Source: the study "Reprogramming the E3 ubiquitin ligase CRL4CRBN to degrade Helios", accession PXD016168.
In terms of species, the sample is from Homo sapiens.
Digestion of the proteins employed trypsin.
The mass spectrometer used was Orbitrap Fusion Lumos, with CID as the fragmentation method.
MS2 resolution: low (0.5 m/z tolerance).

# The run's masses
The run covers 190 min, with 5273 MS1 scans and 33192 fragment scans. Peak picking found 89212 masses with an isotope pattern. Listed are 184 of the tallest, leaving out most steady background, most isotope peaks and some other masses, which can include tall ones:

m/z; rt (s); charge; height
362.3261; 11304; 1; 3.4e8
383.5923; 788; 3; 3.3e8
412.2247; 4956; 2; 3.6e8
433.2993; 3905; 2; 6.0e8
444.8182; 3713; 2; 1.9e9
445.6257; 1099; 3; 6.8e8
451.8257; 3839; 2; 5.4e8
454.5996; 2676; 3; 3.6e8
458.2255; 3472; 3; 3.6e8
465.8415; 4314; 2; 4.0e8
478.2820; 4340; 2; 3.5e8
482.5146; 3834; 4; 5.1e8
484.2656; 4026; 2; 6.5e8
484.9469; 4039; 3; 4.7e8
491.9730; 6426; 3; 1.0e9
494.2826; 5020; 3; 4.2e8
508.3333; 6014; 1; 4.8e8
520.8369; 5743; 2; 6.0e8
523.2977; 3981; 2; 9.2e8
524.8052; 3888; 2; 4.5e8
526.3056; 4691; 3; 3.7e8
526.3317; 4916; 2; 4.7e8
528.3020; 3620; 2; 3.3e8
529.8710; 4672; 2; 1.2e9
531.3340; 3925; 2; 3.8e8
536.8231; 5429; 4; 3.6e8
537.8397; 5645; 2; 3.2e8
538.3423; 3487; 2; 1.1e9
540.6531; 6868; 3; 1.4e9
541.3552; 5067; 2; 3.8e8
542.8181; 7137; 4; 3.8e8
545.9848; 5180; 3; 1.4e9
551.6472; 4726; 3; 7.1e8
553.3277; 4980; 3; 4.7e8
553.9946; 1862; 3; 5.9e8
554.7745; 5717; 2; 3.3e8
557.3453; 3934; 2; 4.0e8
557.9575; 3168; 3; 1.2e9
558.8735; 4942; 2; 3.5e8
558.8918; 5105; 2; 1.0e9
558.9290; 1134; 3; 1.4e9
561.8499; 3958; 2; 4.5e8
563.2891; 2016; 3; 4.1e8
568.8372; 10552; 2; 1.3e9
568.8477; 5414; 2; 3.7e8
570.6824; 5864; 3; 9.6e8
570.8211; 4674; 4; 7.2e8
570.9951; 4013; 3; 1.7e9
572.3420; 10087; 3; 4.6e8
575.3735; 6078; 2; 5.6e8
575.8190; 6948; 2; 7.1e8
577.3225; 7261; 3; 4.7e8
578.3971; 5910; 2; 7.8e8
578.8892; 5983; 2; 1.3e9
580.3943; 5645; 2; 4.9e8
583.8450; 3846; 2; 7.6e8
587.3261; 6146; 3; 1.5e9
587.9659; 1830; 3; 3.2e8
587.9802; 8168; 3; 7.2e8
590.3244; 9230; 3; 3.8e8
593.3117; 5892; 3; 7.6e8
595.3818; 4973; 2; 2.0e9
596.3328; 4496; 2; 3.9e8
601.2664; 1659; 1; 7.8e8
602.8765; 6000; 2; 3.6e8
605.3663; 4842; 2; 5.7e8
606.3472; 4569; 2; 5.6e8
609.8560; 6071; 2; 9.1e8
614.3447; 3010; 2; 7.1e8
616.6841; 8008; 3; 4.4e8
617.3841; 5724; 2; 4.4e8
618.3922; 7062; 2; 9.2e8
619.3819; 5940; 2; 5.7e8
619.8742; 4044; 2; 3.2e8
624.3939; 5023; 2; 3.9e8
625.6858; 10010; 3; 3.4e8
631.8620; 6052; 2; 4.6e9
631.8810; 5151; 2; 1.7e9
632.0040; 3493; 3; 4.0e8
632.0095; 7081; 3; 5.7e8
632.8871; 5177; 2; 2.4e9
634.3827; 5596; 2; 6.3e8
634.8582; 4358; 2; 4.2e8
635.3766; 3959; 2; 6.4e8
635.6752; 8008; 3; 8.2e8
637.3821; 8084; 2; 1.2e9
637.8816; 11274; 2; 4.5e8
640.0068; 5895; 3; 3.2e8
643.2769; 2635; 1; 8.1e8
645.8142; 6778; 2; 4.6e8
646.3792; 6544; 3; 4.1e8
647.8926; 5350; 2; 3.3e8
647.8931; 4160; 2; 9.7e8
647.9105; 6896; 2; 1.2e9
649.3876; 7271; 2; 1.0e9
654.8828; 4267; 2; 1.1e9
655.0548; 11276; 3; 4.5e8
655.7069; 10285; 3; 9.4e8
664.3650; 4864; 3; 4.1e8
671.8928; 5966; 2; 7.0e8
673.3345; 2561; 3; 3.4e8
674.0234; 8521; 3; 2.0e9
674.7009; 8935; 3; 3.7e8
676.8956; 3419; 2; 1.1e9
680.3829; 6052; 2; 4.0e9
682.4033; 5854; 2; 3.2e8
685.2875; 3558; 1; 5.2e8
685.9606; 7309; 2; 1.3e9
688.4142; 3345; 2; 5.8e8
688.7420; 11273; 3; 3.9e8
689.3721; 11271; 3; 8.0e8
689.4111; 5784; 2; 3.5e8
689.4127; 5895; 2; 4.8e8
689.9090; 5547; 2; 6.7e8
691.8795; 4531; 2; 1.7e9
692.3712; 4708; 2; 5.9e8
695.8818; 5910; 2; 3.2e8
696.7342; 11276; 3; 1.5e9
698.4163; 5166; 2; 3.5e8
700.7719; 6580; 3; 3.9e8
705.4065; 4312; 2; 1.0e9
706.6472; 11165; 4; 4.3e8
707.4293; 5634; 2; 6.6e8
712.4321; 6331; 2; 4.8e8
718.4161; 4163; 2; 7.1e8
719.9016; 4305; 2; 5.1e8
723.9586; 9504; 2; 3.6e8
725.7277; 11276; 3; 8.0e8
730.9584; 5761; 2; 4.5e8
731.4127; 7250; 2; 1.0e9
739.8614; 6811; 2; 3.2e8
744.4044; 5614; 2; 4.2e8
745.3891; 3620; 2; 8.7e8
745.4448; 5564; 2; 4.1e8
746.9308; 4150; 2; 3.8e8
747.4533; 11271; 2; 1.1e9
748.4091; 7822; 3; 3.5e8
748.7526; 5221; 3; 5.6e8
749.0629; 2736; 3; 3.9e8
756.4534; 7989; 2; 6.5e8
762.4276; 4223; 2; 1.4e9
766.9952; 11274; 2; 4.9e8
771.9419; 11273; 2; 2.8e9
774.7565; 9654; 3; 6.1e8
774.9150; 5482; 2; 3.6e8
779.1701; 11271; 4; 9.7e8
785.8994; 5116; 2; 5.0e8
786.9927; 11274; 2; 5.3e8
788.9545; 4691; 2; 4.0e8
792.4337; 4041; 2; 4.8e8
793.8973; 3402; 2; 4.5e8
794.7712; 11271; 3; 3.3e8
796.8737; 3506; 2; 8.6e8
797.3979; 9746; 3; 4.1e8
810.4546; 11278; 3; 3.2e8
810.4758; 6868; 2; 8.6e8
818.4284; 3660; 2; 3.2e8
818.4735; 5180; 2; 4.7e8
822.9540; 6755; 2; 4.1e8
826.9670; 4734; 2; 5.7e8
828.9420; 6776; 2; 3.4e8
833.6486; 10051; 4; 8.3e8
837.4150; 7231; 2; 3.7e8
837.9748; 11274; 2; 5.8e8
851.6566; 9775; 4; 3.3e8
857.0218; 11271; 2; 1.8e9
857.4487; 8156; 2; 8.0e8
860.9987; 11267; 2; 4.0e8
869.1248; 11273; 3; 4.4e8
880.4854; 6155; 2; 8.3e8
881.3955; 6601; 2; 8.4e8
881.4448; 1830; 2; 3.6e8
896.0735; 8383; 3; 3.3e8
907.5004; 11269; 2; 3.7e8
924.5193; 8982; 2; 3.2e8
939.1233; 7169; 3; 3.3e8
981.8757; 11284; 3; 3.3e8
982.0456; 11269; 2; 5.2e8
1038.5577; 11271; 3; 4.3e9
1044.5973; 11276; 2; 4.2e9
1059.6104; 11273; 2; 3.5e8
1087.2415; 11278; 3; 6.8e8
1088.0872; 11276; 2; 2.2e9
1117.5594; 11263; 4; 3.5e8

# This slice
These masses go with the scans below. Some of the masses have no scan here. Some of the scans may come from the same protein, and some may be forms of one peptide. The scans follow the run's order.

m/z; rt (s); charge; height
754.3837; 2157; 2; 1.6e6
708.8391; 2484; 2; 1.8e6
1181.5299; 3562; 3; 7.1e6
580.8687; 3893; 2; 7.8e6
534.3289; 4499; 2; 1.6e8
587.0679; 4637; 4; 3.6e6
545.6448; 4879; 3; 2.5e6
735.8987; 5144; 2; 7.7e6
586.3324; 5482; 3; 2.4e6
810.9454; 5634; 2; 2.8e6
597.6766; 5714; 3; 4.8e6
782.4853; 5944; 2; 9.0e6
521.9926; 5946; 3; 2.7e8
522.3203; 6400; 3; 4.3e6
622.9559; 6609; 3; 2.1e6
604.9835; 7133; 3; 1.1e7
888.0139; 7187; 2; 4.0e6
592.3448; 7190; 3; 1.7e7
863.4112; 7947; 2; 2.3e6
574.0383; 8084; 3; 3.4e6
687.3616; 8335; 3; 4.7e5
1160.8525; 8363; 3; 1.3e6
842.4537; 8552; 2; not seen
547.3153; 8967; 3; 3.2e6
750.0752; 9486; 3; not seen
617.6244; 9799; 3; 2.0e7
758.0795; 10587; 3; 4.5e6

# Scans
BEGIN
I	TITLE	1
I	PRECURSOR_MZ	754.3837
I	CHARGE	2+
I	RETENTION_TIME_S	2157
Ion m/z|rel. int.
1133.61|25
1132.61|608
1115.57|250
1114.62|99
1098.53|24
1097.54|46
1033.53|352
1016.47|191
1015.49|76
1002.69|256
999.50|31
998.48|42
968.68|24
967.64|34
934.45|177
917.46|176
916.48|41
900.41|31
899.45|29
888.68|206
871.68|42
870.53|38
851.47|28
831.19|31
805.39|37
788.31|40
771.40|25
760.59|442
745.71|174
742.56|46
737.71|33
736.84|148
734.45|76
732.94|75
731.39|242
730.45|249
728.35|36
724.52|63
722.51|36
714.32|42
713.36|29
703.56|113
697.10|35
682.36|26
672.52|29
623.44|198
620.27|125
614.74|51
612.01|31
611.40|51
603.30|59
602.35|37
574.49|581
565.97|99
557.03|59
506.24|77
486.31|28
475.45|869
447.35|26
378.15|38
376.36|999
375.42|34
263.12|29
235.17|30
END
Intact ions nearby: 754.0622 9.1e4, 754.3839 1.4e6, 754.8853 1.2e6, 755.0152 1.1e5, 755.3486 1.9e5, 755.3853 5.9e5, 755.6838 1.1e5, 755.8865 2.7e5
Putative peptide: DFDQNQGEVVK(tmt)
How sure: 99%
Protein: Tyrosine-protein kinase Lck (LCK, P06239)
Fragment matches:
- a2, 235.17
- b2, 263.12
- y1, 376.36
- b3, 378.15
- y2, 475.45
- b4, 506.24
- y8 2+, 565.97
- y3, 574.49
- b5-H2O, 602.35
- b5-NH3, 603.30
- b5, 620.27
- y9 2+, 623.44
- y10 2+, 697.10
- y4, 703.56
- b6-H2O, 730.45
- y5-H2O, 742.56
- prec-H2O 2+, 745.71
- y5, 760.59
- b7-NH3, 788.31
- b7, 805.39
- y6-H2O, 870.53
- y6-NH3, 871.68
- y6, 888.68
- b8-H2O, 916.48
- b8-NH3, 917.46
- b8, 934.45
- y7, 1002.69
- b9-H2O, 1015.49
- b9-NH3, 1016.47
- b9, 1033.53
- b10-H2O, 1114.62
- b10-NH3, 1115.57
- b10, 1132.61
- b10 M+1, 1133.61

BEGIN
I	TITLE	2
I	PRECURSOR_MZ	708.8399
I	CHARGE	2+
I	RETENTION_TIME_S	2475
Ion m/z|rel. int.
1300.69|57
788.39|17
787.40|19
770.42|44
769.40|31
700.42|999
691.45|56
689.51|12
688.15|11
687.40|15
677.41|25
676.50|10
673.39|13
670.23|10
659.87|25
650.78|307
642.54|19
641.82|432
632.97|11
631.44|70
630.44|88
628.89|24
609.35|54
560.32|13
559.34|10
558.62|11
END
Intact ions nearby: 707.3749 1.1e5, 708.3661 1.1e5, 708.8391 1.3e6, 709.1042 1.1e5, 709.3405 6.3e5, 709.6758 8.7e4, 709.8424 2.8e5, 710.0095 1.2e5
Putative peptide: no peptide assigned

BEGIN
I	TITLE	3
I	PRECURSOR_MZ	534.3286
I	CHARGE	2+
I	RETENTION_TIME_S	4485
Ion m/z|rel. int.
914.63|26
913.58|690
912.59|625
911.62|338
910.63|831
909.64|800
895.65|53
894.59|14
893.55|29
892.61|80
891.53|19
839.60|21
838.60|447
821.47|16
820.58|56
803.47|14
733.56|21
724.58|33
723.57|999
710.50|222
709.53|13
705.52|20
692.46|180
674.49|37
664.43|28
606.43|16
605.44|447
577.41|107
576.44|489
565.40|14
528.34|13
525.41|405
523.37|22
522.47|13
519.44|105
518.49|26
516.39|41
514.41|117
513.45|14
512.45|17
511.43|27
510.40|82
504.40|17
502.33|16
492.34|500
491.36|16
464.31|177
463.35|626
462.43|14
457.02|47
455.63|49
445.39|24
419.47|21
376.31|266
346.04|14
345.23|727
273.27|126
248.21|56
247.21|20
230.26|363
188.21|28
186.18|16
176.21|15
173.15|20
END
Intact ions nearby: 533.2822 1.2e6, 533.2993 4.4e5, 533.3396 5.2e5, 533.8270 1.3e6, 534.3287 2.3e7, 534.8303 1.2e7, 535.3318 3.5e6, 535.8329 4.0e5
Putative peptide: unassigned

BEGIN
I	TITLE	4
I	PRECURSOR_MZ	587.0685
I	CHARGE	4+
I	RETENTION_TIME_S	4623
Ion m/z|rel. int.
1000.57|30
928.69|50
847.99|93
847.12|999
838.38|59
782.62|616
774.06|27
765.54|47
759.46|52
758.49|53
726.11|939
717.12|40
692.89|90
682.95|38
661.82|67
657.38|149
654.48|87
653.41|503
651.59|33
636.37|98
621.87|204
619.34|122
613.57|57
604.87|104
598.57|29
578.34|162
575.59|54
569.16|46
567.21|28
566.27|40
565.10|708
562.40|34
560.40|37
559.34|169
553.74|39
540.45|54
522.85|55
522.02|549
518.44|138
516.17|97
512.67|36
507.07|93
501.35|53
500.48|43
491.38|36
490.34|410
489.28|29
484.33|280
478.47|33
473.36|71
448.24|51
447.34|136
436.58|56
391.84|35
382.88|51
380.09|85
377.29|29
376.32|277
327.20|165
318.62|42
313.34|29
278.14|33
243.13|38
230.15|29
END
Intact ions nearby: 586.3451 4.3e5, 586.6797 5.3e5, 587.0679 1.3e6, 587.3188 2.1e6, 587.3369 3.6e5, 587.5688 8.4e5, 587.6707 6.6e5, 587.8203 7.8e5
Putative peptide: (tmt)-LQHQTELENQLEYNK(tmt)
How sure: 99%
Protein: Serine/threonine-protein kinase TAO3 (TAOK3, Q9H2K8)
Fragment matches:
- y3 2+, 327.20
- y1, 376.32
- y1 M+1, 377.29
- y2-NH3, 473.36
- y2, 490.34
- y2 M+1, 491.38
- b7 2+, 540.45
- b8 2+, 604.87
- y3-NH3, 636.37
- y3, 653.41
- y3 M+1, 654.48
- b10 2+, 726.11
- b11 2+ or y4, 782.62
- b12 2+, 847.12
- b13 2+, 928.69

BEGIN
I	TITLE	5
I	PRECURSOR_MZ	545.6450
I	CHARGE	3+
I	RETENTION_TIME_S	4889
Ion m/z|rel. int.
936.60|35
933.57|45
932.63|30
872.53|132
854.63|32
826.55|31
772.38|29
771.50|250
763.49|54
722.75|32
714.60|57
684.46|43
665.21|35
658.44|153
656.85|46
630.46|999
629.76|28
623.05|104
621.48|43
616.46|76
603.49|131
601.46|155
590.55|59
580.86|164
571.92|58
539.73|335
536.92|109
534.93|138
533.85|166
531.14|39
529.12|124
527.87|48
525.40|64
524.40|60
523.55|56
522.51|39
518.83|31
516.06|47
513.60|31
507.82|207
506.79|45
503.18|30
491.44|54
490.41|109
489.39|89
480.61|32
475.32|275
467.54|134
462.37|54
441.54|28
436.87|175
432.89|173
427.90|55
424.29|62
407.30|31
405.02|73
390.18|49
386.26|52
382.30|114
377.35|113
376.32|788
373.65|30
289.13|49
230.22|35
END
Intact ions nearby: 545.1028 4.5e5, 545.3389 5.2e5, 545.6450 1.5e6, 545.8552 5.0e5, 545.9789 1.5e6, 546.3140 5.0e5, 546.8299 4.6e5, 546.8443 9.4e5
Putative peptide: (tmt)-DDVVLTC(cam)QVK(tmt)
How sure: 99%
Protein: Signal-regulatory protein gamma (SIRPG, Q9P1W8)
Fragment matches:
- y1, 376.32
- y1 M+1, 377.35
- y4 2+, 382.30
- b5 2+, 386.26
- y5 2+, 432.89
- b6 2+, 436.87
- y2, 475.32
- y6 2+, 489.39
- b7-H2O 2+, 507.82
- prec-H2O 3+, 539.73
- b8 2+, 580.86
- y3, 603.49
- b9 2+, 630.46
- b4, 658.44
- y4, 763.49
- b5, 771.50
- b5 M+1, 772.38
- b6, 872.53

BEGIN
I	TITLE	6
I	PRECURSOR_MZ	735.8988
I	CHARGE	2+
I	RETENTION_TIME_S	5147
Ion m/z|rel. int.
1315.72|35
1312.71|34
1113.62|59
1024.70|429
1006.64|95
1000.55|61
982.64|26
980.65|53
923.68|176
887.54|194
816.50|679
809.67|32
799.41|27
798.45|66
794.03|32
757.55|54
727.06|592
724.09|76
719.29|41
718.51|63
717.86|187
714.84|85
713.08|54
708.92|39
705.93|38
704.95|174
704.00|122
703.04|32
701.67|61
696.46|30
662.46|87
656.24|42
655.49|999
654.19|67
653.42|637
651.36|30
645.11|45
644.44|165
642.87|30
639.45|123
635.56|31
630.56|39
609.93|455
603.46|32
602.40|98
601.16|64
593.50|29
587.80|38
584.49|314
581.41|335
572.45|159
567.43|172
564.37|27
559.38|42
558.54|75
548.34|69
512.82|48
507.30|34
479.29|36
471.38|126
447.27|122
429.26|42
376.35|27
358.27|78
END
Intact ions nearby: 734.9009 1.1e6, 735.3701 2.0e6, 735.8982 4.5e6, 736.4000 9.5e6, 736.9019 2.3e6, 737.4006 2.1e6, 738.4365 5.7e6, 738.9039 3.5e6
Putative peptide: (tmt)-QLLAPGNTHGSF
How sure: 99%
Protein: Tyrosine-protein kinase Lck (LCK, P06239)
Fragment matches:
- b1, 358.27
- y4-H2O, 429.26
- y4, 447.27
- b2, 471.38
- y5, 548.34
- b3-NH3, 567.43
- b9-H2O 2+, 572.45
- b9 2+, 581.41
- b3, 584.49
- b10 2+, 609.93
- y6-H2O or b11-H2O 2+, 644.44
- b11 2+, 653.42
- b4, 655.49
- y6, 662.46
- prec-H2O 2+, 727.06
- y8-H2O, 798.45
- b6, 809.67
- y8, 816.50
- y9, 887.54
- b7, 923.68
- y10-H2O, 982.64
- y10, 1000.55
- b8-H2O, 1006.64
- b8, 1024.70
- y11, 1113.62

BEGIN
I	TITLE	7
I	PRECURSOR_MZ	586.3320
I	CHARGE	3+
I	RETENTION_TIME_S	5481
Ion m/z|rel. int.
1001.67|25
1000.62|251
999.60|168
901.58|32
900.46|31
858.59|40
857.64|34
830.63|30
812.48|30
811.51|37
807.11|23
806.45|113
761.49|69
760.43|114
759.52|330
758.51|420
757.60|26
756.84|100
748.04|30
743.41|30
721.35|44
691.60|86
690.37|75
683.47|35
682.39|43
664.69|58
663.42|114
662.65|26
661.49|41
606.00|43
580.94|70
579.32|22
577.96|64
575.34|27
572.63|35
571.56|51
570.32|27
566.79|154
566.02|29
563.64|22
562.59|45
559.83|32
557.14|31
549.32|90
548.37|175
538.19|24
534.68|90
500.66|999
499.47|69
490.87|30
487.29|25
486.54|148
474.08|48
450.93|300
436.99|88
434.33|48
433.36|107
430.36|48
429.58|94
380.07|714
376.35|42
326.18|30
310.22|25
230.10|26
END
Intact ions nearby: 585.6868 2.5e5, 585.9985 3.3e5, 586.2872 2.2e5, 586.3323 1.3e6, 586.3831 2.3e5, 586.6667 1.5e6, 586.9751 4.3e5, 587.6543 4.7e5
Putative peptide: (tmt)-C(cam)HYPIVPLDGK(tmt)
How sure: 99%
Protein: Tyrosine-protein kinase Lck (LCK, P06239)
Fragment matches:
- y1, 376.35
- y5 2+, 380.07
- y6 2+, 429.58
- y2, 433.36
- b5 2+, 450.93
- b6 2+, 500.66
- y8 2+, 534.68
- y3, 548.37
- y4, 661.49
- b3, 690.37
- b10 2+, 691.60
- y5, 758.51
- y6, 857.64
- b5, 900.46
- b6, 999.60

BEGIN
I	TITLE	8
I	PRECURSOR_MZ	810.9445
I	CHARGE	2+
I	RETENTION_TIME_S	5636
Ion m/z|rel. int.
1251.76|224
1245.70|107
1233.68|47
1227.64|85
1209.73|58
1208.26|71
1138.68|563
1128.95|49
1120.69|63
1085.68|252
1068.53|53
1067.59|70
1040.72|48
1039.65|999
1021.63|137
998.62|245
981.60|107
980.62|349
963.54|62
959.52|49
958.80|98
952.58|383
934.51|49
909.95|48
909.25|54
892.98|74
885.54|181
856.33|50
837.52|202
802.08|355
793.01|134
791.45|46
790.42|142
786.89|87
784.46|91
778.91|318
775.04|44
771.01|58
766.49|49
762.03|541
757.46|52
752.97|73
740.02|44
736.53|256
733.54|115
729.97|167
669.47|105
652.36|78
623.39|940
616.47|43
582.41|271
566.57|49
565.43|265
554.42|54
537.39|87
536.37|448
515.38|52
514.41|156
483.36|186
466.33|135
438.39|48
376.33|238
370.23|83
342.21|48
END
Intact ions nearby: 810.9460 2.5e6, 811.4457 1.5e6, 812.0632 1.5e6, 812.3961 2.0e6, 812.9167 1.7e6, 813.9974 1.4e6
Putative peptide: AANILVSDTLSC(cam)K(tmt)
How sure: 99%
Protein: Tyrosine-protein kinase Lck (LCK, P06239)
Fragment matches:
- a4, 342.21
- b4, 370.23
- y1, 376.33
- b5-NH3, 466.33
- b5, 483.36
- y2, 536.37
- y2 M+1, 537.39
- a6, 554.42
- b6-NH3, 565.43
- b6-NH3 M+1, 566.57
- b6, 582.41
- y3, 623.39
- b7-NH3, 652.36
- b7, 669.47
- y4, 736.53
- y11 2+, 740.02
- b8-H2O, 766.49
- b8, 784.46
- prec-H2O 2+, 802.08
- y5, 837.52
- b9, 885.54
- y6-H2O, 934.51
- y6, 952.58
- b10-H2O, 980.62
- b10, 998.62
- y7-H2O, 1021.63
- y7, 1039.65
- y7 M+1, 1040.72
- b11-H2O, 1067.59
- b11, 1085.68
- y8-H2O, 1120.69
- y8, 1138.68
- b12-H2O, 1227.64
- y9-H2O, 1233.68
- b12, 1245.70
- y9, 1251.76

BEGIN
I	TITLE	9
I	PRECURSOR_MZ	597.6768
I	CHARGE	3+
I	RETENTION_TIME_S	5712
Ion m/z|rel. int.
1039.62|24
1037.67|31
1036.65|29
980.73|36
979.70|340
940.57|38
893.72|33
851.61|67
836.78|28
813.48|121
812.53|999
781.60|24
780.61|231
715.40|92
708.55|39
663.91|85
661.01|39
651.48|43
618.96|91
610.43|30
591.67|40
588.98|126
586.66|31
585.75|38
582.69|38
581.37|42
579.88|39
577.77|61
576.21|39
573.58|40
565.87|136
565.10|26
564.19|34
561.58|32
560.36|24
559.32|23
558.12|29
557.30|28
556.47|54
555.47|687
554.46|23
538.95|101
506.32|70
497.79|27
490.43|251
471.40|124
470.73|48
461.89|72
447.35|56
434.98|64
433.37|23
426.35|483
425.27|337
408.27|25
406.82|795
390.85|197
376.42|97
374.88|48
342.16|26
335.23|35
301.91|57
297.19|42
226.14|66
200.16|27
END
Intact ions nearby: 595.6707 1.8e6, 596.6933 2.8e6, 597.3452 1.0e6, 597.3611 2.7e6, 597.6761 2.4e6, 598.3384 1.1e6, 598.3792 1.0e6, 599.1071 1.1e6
Putative peptide: (tmt)-LLVPQAQPPM(ox)PAQR
How sure: 90%
Protein: SWI/SNF-related matrix-associated actin-dependent regulator of chromatin subfamily D member 2 (SMARCD2, Q92925)
Fragment matches:
- b5 2+, 390.85
- y7 2+, 406.82
- b6 2+, 426.35
- y4, 471.40
- b7 2+, 490.43
- y9 2+, 506.32
- b8 2+, 538.95
- b3, 555.47
- b3 M+1, 556.47
- y11 2+, 618.96
- b10 2+, 661.01
- y6, 715.40
- b5, 780.61
- b5 M+1, 781.60
- y7, 812.53
- y7 M+1, 813.48
- b6, 851.61
- y8, 940.57
- b7, 979.70
- b7 M+1, 980.73

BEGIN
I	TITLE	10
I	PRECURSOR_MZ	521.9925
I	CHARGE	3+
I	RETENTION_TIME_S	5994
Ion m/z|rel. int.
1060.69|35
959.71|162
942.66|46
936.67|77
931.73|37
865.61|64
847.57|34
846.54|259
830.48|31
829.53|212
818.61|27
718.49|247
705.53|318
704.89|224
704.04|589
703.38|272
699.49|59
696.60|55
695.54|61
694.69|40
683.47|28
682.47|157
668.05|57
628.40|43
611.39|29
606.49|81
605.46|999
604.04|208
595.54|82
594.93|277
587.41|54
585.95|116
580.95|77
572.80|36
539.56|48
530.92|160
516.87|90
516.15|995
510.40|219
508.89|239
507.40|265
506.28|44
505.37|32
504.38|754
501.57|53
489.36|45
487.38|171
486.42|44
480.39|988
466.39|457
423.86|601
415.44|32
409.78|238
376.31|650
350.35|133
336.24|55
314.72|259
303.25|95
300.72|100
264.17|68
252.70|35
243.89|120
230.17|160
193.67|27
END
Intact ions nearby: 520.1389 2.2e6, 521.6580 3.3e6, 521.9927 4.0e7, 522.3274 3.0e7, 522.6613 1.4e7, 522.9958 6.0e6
Putative peptide: (tmt)-RLEAFLTQK(tmt)
How sure: 99%
Protein: Dual specificity mitogen-activated protein kinase kinase 1 (MAP2K1, Q02750) (or a close relative)
Fragment matches:
- b1 2+, 193.67
- y2 2+, 252.70
- y3 2+, 303.25
- b3 2+, 314.72
- b4 2+, 350.35
- y1, 376.31
- b5 2+, 423.86
- b6 2+, 480.39
- y2-H2O, 486.42
- y2-NH3, 487.38
- y2, 504.38
- y2 M+1, 505.37
- prec-H2O 3+, 516.15
- b7 2+, 530.92
- y8-H2O 2+, 580.95
- b8-H2O 2+, 585.95
- y3-H2O, 587.41
- b8 2+, 594.93
- y3, 605.46
- y3 M+1, 606.49
- b3-NH3, 611.39
- b3, 628.40
- b4-NH3, 682.47
- b4-NH3 M+1, 683.47
- b4, 699.49
- y4, 718.49
- b5-NH3, 829.53
- b5-NH3 M+1, 830.48
- b5, 846.54
- y5, 865.61
- y6, 936.67
- b6, 959.71
- b7, 1060.69

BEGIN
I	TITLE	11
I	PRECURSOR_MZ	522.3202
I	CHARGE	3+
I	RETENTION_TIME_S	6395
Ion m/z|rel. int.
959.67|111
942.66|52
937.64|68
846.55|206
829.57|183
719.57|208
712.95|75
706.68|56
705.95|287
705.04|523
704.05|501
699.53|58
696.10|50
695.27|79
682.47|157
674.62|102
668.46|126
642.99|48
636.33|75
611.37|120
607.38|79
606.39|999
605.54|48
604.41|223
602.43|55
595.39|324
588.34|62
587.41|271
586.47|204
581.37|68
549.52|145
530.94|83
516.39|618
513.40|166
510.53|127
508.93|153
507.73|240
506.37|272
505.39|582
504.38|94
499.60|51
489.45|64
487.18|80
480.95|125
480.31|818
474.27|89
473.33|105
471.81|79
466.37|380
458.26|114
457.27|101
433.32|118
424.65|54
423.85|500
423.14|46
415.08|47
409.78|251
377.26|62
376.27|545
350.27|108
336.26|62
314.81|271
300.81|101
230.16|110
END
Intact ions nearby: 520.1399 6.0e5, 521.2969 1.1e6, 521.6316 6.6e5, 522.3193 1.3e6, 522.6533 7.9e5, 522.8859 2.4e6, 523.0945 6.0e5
Against scan 10, the neutral mass is about 0.98 Da heavier. The peaks in common include scan 10's b4 2+, b5, b5 2+, b6, b6 2+, b7 2+, b8 2+ and y1.
Putative peptide: (tmt)-RLEAFLTQ(deam)K(tmt)
How sure: 99%
Protein: Dual specificity mitogen-activated protein kinase kinase 1 (MAP2K1, Q02750) (or a close relative)
Fragment matches:
- b3 2+, 314.81
- b4 2+, 350.27
- y1, 376.27
- y1 M+1, 377.26
- b5 2+, 423.85
- b6 2+, 480.31
- y2, 505.39
- prec-H2O 3+, 516.39
- b7 2+, 530.94
- y8-H2O 2+, 581.37
- b8-H2O 2+, 586.47
- b8 2+, 595.39
- y3, 606.39
- y3 M+1, 607.38
- b3-NH3, 611.37
- b4-NH3, 682.47
- b4, 699.53
- y4, 719.57
- b5, 846.55
- y6, 937.64
- b6, 959.67

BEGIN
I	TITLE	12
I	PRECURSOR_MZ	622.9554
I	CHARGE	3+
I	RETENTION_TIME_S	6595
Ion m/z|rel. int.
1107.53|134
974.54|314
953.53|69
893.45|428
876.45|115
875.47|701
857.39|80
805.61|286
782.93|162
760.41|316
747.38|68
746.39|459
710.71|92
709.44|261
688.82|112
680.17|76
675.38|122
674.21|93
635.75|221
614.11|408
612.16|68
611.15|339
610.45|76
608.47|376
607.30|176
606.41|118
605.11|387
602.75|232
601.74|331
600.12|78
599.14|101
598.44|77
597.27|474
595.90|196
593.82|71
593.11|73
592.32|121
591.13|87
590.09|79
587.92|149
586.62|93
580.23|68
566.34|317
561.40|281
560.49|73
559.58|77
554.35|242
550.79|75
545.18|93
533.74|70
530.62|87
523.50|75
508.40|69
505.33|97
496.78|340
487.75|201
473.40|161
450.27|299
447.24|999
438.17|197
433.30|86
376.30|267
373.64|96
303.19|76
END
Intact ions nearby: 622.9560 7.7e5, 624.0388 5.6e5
Putative peptide: (tmt)-SQDDAM(ox)VDYFFQR
How sure: 99%
Protein: Pumilio homolog 1 (PUM1, Q14671)
Fragment matches:
- y2, 303.19
- y3-NH3, 433.30
- y6 2+ or b6-H2O 2+, 438.17
- b6 2+, 447.24
- y3, 450.27
- y7 2+ or b7-H2O 2+, 487.75
- b7 2+, 496.78
- b8 2+, 554.35
- y8 2+, 561.40
- y4-NH3, 580.23
- y9-H2O 2+, 587.92
- y4, 597.27
- y4 M+1, 598.44
- b9 2+, 635.75
- b4, 675.38
- b10 2+, 709.44
- b5, 746.39
- b5 M+1, 747.38
- y5, 760.41
- b11 2+, 782.93
- y6-H2O, 857.39
- y6, 875.47
- y6 M+1, 876.45
- b6, 893.45
- y7, 974.54
- b8, 1107.53

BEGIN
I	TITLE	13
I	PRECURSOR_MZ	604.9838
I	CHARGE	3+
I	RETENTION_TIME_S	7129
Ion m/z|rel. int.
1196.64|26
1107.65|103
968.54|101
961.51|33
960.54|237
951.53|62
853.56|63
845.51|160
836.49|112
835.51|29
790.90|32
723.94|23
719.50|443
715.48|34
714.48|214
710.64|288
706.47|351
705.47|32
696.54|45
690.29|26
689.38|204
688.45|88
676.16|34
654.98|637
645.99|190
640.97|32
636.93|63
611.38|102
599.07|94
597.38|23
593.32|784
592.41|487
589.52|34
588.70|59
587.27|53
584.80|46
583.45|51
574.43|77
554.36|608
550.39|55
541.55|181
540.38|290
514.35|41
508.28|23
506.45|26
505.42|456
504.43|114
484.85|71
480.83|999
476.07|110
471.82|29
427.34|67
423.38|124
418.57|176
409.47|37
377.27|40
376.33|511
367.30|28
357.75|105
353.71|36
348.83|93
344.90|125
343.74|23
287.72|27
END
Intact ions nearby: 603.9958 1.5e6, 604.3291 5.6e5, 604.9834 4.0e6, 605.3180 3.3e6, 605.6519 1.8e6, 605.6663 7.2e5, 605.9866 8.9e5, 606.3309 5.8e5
Putative peptide: (tmt)-HFSIMDFNSEK(tmt)
How sure: 99%
Protein: Dynamin-binding protein (DNMBP, Q6XZF7)
Fragment matches:
- y4 2+, 353.71
- b4 2+, 357.75
- b1, 367.30
- y1, 376.33
- y1 M+1, 377.27
- b5 2+, 423.38
- y5 2+, 427.34
- b6-H2O 2+, 471.82
- b6 2+, 480.83
- y6 2+, 484.85
- y2, 505.42
- y2 M+1, 506.45
- b2, 514.35
- y7 2+, 550.39
- b7 2+, 554.36
- y3-H2O, 574.43
- b3-H2O, 583.45
- y3, 592.41
- prec-H2O 3+, 599.07
- b8 2+, 611.38
- b9-H2O 2+, 645.99
- b9 2+, 654.98
- y4-H2O, 688.45
- y4-NH3, 689.38
- y4-NH3 M+1, 690.29
- b4-H2O, 696.54
- y4, 706.47
- b10-H2O 2+, 710.64
- b4, 714.48
- b4 M+1, 715.48
- b10 2+, 719.50
- y10 2+, 723.94
- y5-H2O, 835.51
- y5-NH3, 836.49
- b5, 845.51
- y5, 853.56
- y6-NH3, 951.53
- b6, 960.54
- b6 M+1, 961.51
- y6, 968.54
- b7, 1107.65

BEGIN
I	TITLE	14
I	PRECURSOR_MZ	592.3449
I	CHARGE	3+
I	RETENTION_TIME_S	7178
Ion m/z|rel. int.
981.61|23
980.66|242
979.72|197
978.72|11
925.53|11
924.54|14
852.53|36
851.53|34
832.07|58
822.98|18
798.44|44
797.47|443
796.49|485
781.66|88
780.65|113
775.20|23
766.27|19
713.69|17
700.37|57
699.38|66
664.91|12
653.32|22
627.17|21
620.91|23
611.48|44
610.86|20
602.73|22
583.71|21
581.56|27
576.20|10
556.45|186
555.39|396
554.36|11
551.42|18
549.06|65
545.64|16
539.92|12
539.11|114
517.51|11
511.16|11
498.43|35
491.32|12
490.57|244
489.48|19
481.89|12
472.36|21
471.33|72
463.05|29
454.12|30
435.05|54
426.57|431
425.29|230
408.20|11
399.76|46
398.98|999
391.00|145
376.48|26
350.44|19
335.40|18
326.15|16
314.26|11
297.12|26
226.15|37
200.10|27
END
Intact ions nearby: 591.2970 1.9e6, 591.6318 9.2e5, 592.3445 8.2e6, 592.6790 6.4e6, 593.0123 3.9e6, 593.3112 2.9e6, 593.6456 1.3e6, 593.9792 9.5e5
Against scan 9, the neutral mass is about 16.00 Da lighter. Recurring here: scan 9's b5, b5 2+, b6, b6 2+, b7, b7 2+, b8 2+ and y4. Moved by the same mass, divided by the ion's charge: that scan's y6 to 699.38, y7 to 796.49, y7 2+ to 398.98, y8 to 924.54, y9 2+ to 498.43.
Putative peptide: (tmt)-LLVPQAQPPMPAQR
How sure: 99%
Protein: SWI/SNF-related matrix-associated actin-dependent regulator of chromatin subfamily D member 2 (SMARCD2, Q92925)
Fragment matches:
- b5 2+, 391.00
- y7 2+, 398.98
- b6 2+, 426.57
- y4, 471.33
- y4 M+1, 472.36
- b7 2+, 490.57
- y9 2+, 498.43
- b8 2+, 539.11
- b3, 555.39
- b3 M+1, 556.45
- y11 2+, 610.86
- y6, 699.38
- b5, 780.65
- y7, 796.49
- b6, 851.53
- y8, 924.54
- b7, 979.72

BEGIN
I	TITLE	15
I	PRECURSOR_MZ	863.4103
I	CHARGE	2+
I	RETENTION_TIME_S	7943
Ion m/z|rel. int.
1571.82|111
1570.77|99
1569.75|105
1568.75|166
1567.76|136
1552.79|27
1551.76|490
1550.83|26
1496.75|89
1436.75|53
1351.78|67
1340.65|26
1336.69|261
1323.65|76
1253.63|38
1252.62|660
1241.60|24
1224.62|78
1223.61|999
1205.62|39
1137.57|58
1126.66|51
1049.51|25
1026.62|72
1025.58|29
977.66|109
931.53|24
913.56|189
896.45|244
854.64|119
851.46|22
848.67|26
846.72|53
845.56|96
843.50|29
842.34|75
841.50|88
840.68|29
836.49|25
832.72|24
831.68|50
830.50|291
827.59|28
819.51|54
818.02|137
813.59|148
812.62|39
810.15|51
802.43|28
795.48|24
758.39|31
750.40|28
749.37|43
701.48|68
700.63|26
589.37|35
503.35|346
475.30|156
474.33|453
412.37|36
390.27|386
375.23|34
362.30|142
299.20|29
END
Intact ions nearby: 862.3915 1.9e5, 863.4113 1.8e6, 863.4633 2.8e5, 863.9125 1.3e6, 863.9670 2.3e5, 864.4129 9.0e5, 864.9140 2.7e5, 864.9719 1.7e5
Putative peptide: (tmt)-C(cam)LPTEFC(cam)DALDR
How sure: 99%
Protein: Cullin-9 (CUL9, Q8IWT3)
Fragment matches:
- a1, 362.30
- y6 2+, 375.23
- b1, 390.27
- y4, 474.33
- b2, 503.35
- y5, 589.37
- b4, 701.48
- y6, 749.37
- a5, 802.43
- b5-H2O, 812.62
- b5, 830.50
- b5 M+1, 831.68
- prec-H2O 2+, 854.64
- y7, 896.45
- b6, 977.66
- y8, 1025.58
- y9, 1126.66
- b7, 1137.57
- y10-H2O, 1205.62
- y10, 1223.61
- b8, 1252.62
- b8 M+1, 1253.63
- b9, 1323.65
- y11, 1336.69
- b10, 1436.75
- b11, 1551.76
- b11 M+1, 1552.79

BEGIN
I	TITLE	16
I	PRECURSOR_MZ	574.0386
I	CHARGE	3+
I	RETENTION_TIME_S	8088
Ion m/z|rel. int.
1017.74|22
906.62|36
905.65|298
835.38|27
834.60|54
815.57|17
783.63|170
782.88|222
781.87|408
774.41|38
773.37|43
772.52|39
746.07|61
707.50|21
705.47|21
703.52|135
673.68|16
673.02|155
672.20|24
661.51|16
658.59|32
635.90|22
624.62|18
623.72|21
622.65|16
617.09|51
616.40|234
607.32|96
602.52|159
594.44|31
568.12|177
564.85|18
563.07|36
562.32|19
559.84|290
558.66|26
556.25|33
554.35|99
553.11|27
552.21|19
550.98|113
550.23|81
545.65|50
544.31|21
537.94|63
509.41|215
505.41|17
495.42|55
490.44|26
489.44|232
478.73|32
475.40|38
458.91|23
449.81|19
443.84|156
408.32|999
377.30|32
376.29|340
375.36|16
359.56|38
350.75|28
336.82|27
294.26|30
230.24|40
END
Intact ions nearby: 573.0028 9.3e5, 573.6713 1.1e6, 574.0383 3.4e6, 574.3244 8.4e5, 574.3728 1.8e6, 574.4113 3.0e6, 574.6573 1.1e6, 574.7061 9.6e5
Putative peptide: (tmt)-K(tmt)LDAMTLIK(tmt)
How sure: 99%
Protein: Ataxin-7-like protein 2 (ATXN7L2, Q5T6C5)
Fragment matches:
- b1 2+, 294.26
- y1, 376.29
- y1 M+1, 377.30
- b3 2+, 408.32
- b4 2+, 443.84
- y2, 489.44
- y2 M+1, 490.44
- b5 2+, 509.41
- b6-H2O 2+, 550.98
- b6 2+, 559.84
- prec-H2O 3+, 568.12
- y3, 602.52
- b7 2+, 616.40
- b8 2+, 673.02
- y4, 703.52
- b3, 815.57
- y5, 834.60
- y6, 905.65
- y6 M+1, 906.62
- b5, 1017.74

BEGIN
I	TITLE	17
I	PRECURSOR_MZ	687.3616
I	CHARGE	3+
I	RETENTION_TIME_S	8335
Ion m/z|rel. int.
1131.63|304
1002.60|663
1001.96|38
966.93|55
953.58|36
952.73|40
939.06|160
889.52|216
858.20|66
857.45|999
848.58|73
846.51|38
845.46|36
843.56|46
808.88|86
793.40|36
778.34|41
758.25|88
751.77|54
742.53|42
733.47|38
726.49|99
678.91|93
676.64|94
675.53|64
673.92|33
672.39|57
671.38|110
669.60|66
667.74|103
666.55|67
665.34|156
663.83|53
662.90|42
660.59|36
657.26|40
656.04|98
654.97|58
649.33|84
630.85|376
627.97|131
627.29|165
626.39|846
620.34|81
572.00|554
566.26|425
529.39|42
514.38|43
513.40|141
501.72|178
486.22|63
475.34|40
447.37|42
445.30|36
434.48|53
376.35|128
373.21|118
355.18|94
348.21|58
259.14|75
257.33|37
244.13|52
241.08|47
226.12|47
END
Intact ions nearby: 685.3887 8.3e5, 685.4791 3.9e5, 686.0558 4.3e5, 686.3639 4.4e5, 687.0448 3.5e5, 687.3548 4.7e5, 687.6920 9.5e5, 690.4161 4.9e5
Putative peptide: unidentified

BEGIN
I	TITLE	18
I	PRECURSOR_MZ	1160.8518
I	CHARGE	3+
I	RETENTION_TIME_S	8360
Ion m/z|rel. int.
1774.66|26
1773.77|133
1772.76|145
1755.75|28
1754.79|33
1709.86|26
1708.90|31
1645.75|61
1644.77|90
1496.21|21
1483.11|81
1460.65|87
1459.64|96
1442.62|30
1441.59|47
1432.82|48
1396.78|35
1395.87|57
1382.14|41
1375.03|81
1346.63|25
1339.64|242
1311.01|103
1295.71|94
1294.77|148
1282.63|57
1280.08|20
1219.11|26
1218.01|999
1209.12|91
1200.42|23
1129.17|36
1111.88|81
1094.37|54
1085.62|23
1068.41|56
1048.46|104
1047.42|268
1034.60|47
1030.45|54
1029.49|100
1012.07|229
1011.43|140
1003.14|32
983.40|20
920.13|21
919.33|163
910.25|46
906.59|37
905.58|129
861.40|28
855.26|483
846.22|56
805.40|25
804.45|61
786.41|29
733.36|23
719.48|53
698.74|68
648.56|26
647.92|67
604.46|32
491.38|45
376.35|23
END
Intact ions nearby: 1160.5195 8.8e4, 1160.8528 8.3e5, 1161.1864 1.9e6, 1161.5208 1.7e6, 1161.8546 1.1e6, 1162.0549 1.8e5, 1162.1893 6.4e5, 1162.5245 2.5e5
Putative peptide: DGDTQTDAGGEPDSLGQQPTDTPYEWDLDK(tmt)
How sure: 99%
Protein: 17S U2 SnRNP complex component HTATSF1 (HTATSF1, O43719)
Fragment matches:
- y1, 376.35
- y2, 491.38
- y3, 604.46
- y8 2+, 647.92
- y4, 719.48
- b7, 733.36
- b8-H2O, 786.41
- b8, 804.45
- b8 M+1, 805.40
- y12 2+, 855.26
- b9, 861.40
- y5, 905.58
- y5 M+1, 906.59
- y13 2+, 919.33
- y15 2+, 1011.43
- b11-H2O, 1029.49
- y6, 1034.60
- b11, 1047.42
- b11 M+1, 1048.46
- y17 2+, 1111.88
- y19 2+, 1218.01
- y8, 1294.77
- y8 M+1, 1295.71
- y21 2+, 1311.01
- b14, 1346.63
- y23 2+, 1375.03
- y9, 1395.87
- y9 M+1, 1396.78
- b15-H2O, 1441.59
- b15, 1459.64
- b15 M+1, 1460.65
- y25 2+, 1483.11
- b17, 1644.77
- b17 M+1, 1645.75
- y12, 1708.90
- y12 M+1, 1709.86
- b18-H2O, 1754.79
- b18, 1772.76
- b18 M+1, 1773.77

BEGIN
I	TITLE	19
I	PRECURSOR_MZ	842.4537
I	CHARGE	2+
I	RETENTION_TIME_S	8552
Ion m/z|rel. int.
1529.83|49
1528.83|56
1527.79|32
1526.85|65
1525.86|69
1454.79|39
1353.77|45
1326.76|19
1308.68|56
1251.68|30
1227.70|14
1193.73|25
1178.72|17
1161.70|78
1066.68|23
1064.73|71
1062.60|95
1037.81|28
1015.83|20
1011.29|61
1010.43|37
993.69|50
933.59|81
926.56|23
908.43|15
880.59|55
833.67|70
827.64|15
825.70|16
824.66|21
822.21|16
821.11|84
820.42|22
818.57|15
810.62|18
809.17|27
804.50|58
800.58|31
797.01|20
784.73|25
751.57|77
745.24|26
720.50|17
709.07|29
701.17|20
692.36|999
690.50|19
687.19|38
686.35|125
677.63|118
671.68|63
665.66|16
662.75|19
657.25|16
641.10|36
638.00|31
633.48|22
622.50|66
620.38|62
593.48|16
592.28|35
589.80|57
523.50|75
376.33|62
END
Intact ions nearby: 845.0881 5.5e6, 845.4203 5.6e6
Putative peptide: (tmt)-TC(cam)EALEEVFK(tmt)
How sure: 99%
Protein: Protein phosphatase 1 regulatory subunit 37 (PPP1R37, O75864)
Fragment matches:
- y1, 376.33
- y2, 523.50
- b3, 620.38
- y3, 622.50
- y9 2+, 677.63
- y4, 751.57
- b5, 804.50
- prec-H2O 2+, 833.67
- y5, 880.59
- b6, 933.59
- y6, 993.69
- b7, 1062.60
- y7, 1064.73
- b8, 1161.70
- y8, 1193.73
- b9, 1308.68
- y9, 1353.77

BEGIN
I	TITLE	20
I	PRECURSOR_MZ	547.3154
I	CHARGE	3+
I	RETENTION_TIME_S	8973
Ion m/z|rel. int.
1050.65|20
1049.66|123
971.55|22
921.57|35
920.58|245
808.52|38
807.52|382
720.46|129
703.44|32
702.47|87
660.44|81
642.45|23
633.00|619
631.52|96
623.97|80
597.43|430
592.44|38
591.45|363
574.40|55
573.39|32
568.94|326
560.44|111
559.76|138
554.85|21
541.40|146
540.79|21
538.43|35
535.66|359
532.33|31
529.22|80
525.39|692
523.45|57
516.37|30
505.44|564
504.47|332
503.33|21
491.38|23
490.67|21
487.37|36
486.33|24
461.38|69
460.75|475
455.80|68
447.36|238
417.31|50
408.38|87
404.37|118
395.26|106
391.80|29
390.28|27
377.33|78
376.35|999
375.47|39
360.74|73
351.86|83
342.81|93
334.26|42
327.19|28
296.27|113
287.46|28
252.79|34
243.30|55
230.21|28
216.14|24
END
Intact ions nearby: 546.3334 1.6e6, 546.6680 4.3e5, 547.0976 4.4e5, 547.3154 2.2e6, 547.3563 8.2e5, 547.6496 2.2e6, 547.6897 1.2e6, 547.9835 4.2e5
Putative peptide: (tmt)-DLTTFLESQK(tmt)
How sure: 99%
Protein: Serine/threonine-protein kinase TAO3 (TAOK3, Q9H2K8)
Fragment matches:
- y2 2+, 252.79
- y3 2+, 296.27
- y4 2+, 360.74
- y1, 376.35
- y1 M+1, 377.33
- b5-H2O 2+, 395.26
- b5 2+, 404.37
- y5-H2O 2+, 408.38
- y5 2+, 417.31
- b6 2+, 460.75
- y2-NH3, 487.37
- y2, 504.47
- b7-H2O 2+, 516.37
- b7 2+, 525.39
- b8 2+, 568.94
- y3-H2O, 573.39
- y3-NH3, 574.40
- y3, 591.45
- y3 M+1, 592.44
- b9-H2O 2+, 623.97
- b9 2+, 633.00
- b4-H2O, 642.45
- b4, 660.44
- y4-H2O, 702.47
- y4, 720.46
- b5, 807.52
- b5 M+1, 808.52
- b6, 920.58
- b6 M+1, 921.57
- b7, 1049.66
- b7 M+1, 1050.65

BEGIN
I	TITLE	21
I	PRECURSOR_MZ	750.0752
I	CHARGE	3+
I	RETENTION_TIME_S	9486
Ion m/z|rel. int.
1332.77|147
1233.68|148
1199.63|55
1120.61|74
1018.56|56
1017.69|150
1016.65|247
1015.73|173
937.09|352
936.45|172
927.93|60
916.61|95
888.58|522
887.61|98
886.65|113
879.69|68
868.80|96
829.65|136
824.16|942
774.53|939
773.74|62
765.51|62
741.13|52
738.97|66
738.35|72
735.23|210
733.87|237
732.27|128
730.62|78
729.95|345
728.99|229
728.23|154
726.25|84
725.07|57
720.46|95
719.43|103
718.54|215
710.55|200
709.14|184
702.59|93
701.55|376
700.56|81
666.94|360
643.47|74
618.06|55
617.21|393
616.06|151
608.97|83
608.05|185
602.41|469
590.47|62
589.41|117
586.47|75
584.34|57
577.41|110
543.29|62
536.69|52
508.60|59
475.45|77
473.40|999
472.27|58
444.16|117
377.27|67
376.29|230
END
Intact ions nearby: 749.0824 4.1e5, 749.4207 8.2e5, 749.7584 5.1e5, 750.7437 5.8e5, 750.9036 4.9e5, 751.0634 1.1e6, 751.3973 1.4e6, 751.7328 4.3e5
Putative peptide: (tmt)-VTFPSDEDIVSGAVEPK(tmt)
How sure: 99%
Protein: Protein phosphatase 1 regulatory subunit 37 (PPP1R37, O75864)
Fragment matches:
- y1, 376.29
- y1 M+1, 377.27
- y2, 473.40
- y8 2+, 508.60
- b3, 577.41
- y3-H2O, 584.34
- y3, 602.41
- b9 2+, 617.21
- b10 2+, 666.94
- y4, 701.55
- y4 M+1, 702.59
- b11 2+, 710.55
- b12-H2O 2+, 729.95
- b12 2+, 738.97
- b13-H2O 2+, 765.51
- b13 2+, 774.53
- b14 2+, 824.16
- y6, 829.65
- b15-H2O 2+, 879.69
- b15 2+, 888.58
- y7, 916.61
- b16-H2O 2+, 927.93
- b16 2+, 937.09
- y8, 1015.73
- b8, 1120.61
- b9, 1233.68
- b10, 1332.77

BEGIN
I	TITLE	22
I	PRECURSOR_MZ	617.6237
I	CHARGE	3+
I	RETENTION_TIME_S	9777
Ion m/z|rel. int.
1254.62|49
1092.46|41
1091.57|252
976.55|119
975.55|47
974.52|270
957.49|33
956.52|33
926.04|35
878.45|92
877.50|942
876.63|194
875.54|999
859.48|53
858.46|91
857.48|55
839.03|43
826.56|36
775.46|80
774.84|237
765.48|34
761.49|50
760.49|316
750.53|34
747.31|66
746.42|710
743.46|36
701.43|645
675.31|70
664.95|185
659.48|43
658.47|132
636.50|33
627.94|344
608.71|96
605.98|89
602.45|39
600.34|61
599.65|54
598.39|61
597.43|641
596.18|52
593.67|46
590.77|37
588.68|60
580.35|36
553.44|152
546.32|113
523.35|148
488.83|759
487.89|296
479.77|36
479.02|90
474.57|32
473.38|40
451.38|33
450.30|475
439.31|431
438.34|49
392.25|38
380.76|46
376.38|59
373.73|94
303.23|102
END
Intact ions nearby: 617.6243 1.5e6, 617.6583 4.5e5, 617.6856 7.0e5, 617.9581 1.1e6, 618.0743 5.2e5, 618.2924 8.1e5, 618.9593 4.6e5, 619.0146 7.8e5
Compared with scan 12, the neutral mass is about 16.00 Da lighter. The peaks in common include that scan's b4, b5, y2, y3, y4, y5, y6 and y7. Shifted by that mass, divided by the ion's charge: that scan's b6 to 877.50, b6 2+ to 439.31, b7 2+ to 488.83, b8 to 1091.57, b8 2+ to 546.32.
Putative peptide: (tmt)-SQDDAMVDYFFQR
How sure: 99%
Protein: Pumilio homolog 1 (PUM1, Q14671)
Fragment matches:
- y2, 303.23
- b5 2+, 373.73
- y5 2+, 380.76
- y6 2+, 438.34
- b6 2+, 439.31
- y3, 450.30
- y3 M+1, 451.38
- y7-H2O 2+, 479.02
- y7 2+, 487.89
- b7 2+, 488.83
- b8 2+, 546.32
- y8 2+, 553.44
- y4, 597.43
- y4 M+1, 598.39
- b9 2+, 627.94
- b4, 675.31
- b10 2+, 701.43
- y5-NH3, 743.46
- b5, 746.42
- b5 M+1, 747.31
- y5, 760.49
- y5 M+1, 761.49
- b11 2+, 774.84
- b12 2+, 839.03
- y6-H2O, 857.48
- y6-NH3, 858.46
- y6, 875.54
- y6 M+1, 876.63
- b6, 877.50
- b6 M+1, 878.45
- y7-H2O, 956.52
- y7-NH3, 957.49
- y7, 974.52
- y7 M+1, 975.55
- b7, 976.55
- b8, 1091.57
- b8 M+1, 1092.46
- b9, 1254.62

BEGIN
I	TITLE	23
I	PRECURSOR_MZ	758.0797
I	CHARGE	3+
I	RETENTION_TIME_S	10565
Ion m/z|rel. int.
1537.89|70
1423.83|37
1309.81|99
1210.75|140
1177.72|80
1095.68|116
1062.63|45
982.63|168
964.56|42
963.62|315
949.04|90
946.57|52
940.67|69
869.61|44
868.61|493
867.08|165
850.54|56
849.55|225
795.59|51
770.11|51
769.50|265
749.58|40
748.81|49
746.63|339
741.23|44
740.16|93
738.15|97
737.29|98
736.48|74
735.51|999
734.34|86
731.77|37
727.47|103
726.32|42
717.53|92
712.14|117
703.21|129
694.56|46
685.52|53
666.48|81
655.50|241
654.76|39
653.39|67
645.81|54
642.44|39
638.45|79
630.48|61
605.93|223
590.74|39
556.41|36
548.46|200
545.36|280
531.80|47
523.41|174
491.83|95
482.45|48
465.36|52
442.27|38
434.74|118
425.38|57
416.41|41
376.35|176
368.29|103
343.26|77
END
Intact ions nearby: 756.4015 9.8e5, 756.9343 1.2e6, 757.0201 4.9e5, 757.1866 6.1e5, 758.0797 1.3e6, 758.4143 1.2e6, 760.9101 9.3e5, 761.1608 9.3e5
Putative peptide: (tmt)-N(deam)AEPLINLDVNNPDFK(tmt)
How sure: 95%
Protein: RNA transcription, translation and transport factor protein (RTRAF, Q9Y224)
Fragment matches:
- y4 2+, 368.29
- y1, 376.35
- b2, 416.41
- y5 2+, 425.38
- y6 2+, 482.45
- b7 2+, 491.83
- y2, 523.41
- y7 2+, 531.80
- b3, 545.36
- b8 2+, 548.46
- b9 2+, 605.93
- y3, 638.45
- b4, 642.44
- b10 2+, 655.50
- y10 2+, 703.21
- y4-H2O, 717.53
- a5, 727.47
- y4, 735.51
- y4 M+1, 736.48
- b12 2+, 769.50
- y5, 849.55
- b6, 868.61
- b6 M+1, 869.61
- y6-NH3, 946.57
- b15 2+, 949.04
- y6, 963.62
- b7, 982.63
- y7, 1062.63
- b8, 1095.68
- y8, 1177.72
- b9, 1210.75
- b10, 1309.81
- b11, 1423.83
- b12, 1537.89

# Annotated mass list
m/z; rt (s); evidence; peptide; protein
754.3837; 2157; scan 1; DFDQNQGEVVK(tmt); LCK
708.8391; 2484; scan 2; unlabelled; -
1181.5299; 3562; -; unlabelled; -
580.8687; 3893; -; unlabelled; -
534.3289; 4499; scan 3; unlabelled; -
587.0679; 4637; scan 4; (tmt)-LQHQTELENQLEYNK(tmt); TAOK3
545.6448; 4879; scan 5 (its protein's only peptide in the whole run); (tmt)-DDVVLTC(cam)QVK(tmt); SIRPG (rests on one peptide)
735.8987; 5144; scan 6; (tmt)-QLLAPGNTHGSF; LCK
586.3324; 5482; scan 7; (tmt)-C(cam)HYPIVPLDGK(tmt); LCK
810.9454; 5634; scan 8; AANILVSDTLSC(cam)K(tmt); LCK
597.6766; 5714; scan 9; (tmt)-LLVPQAQPPM(ox)PAQR; SMARCD2
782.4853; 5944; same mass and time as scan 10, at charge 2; (tmt)-RLEAFLTQK(tmt); MAP2K1 (or a close relative)
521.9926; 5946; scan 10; (tmt)-RLEAFLTQK(tmt); MAP2K1 (or a close relative)
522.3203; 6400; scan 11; (tmt)-RLEAFLTQ(deam)K(tmt); MAP2K1 (or a close relative)
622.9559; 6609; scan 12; (tmt)-SQDDAM(ox)VDYFFQR; PUM1
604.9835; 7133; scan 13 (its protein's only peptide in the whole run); (tmt)-HFSIMDFNSEK(tmt); DNMBP (rests on one peptide)
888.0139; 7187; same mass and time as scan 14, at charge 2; (tmt)-LLVPQAQPPMPAQR; SMARCD2
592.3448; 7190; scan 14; (tmt)-LLVPQAQPPMPAQR; SMARCD2
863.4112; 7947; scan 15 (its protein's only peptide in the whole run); (tmt)-C(cam)LPTEFC(cam)DALDR; CUL9 (rests on one peptide)
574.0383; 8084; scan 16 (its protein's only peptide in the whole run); (tmt)-K(tmt)LDAMTLIK(tmt); ATXN7L2 (rests on one peptide)
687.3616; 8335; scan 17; unlabelled; -
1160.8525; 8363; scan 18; DGDTQTDAGGEPDSLGQQPTDTPYEWDLDK(tmt); HTATSF1
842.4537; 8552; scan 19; (tmt)-TC(cam)EALEEVFK(tmt); PPP1R37
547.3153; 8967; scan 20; (tmt)-DLTTFLESQK(tmt); TAOK3
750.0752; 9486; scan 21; (tmt)-VTFPSDEDIVSGAVEPK(tmt); PPP1R37
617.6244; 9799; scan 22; (tmt)-SQDDAMVDYFFQR; PUM1
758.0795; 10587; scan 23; (tmt)-N(deam)AEPLINLDVNNPDFK(tmt); RTRAF

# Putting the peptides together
- Scans 1, 6, 7 and 8: 4 peptides of Tyrosine-protein kinase Lck (LCK, P06239). These scans cover residues 23-33, 140-151, 169-179 and 367-379 of its 509 residues.
- Scans 4 and 20: 2 peptides of Serine/threonine-protein kinase TAO3 (TAOK3, Q9H2K8). These scans cover residues 544-553 and 677-691 of its 898 residues.
- Scans 19 and 21: 2 peptides of Protein phosphatase 1 regulatory subunit 37 (PPP1R37, O75864). These scans cover residues 46-62 and 123-132 of its 691 residues.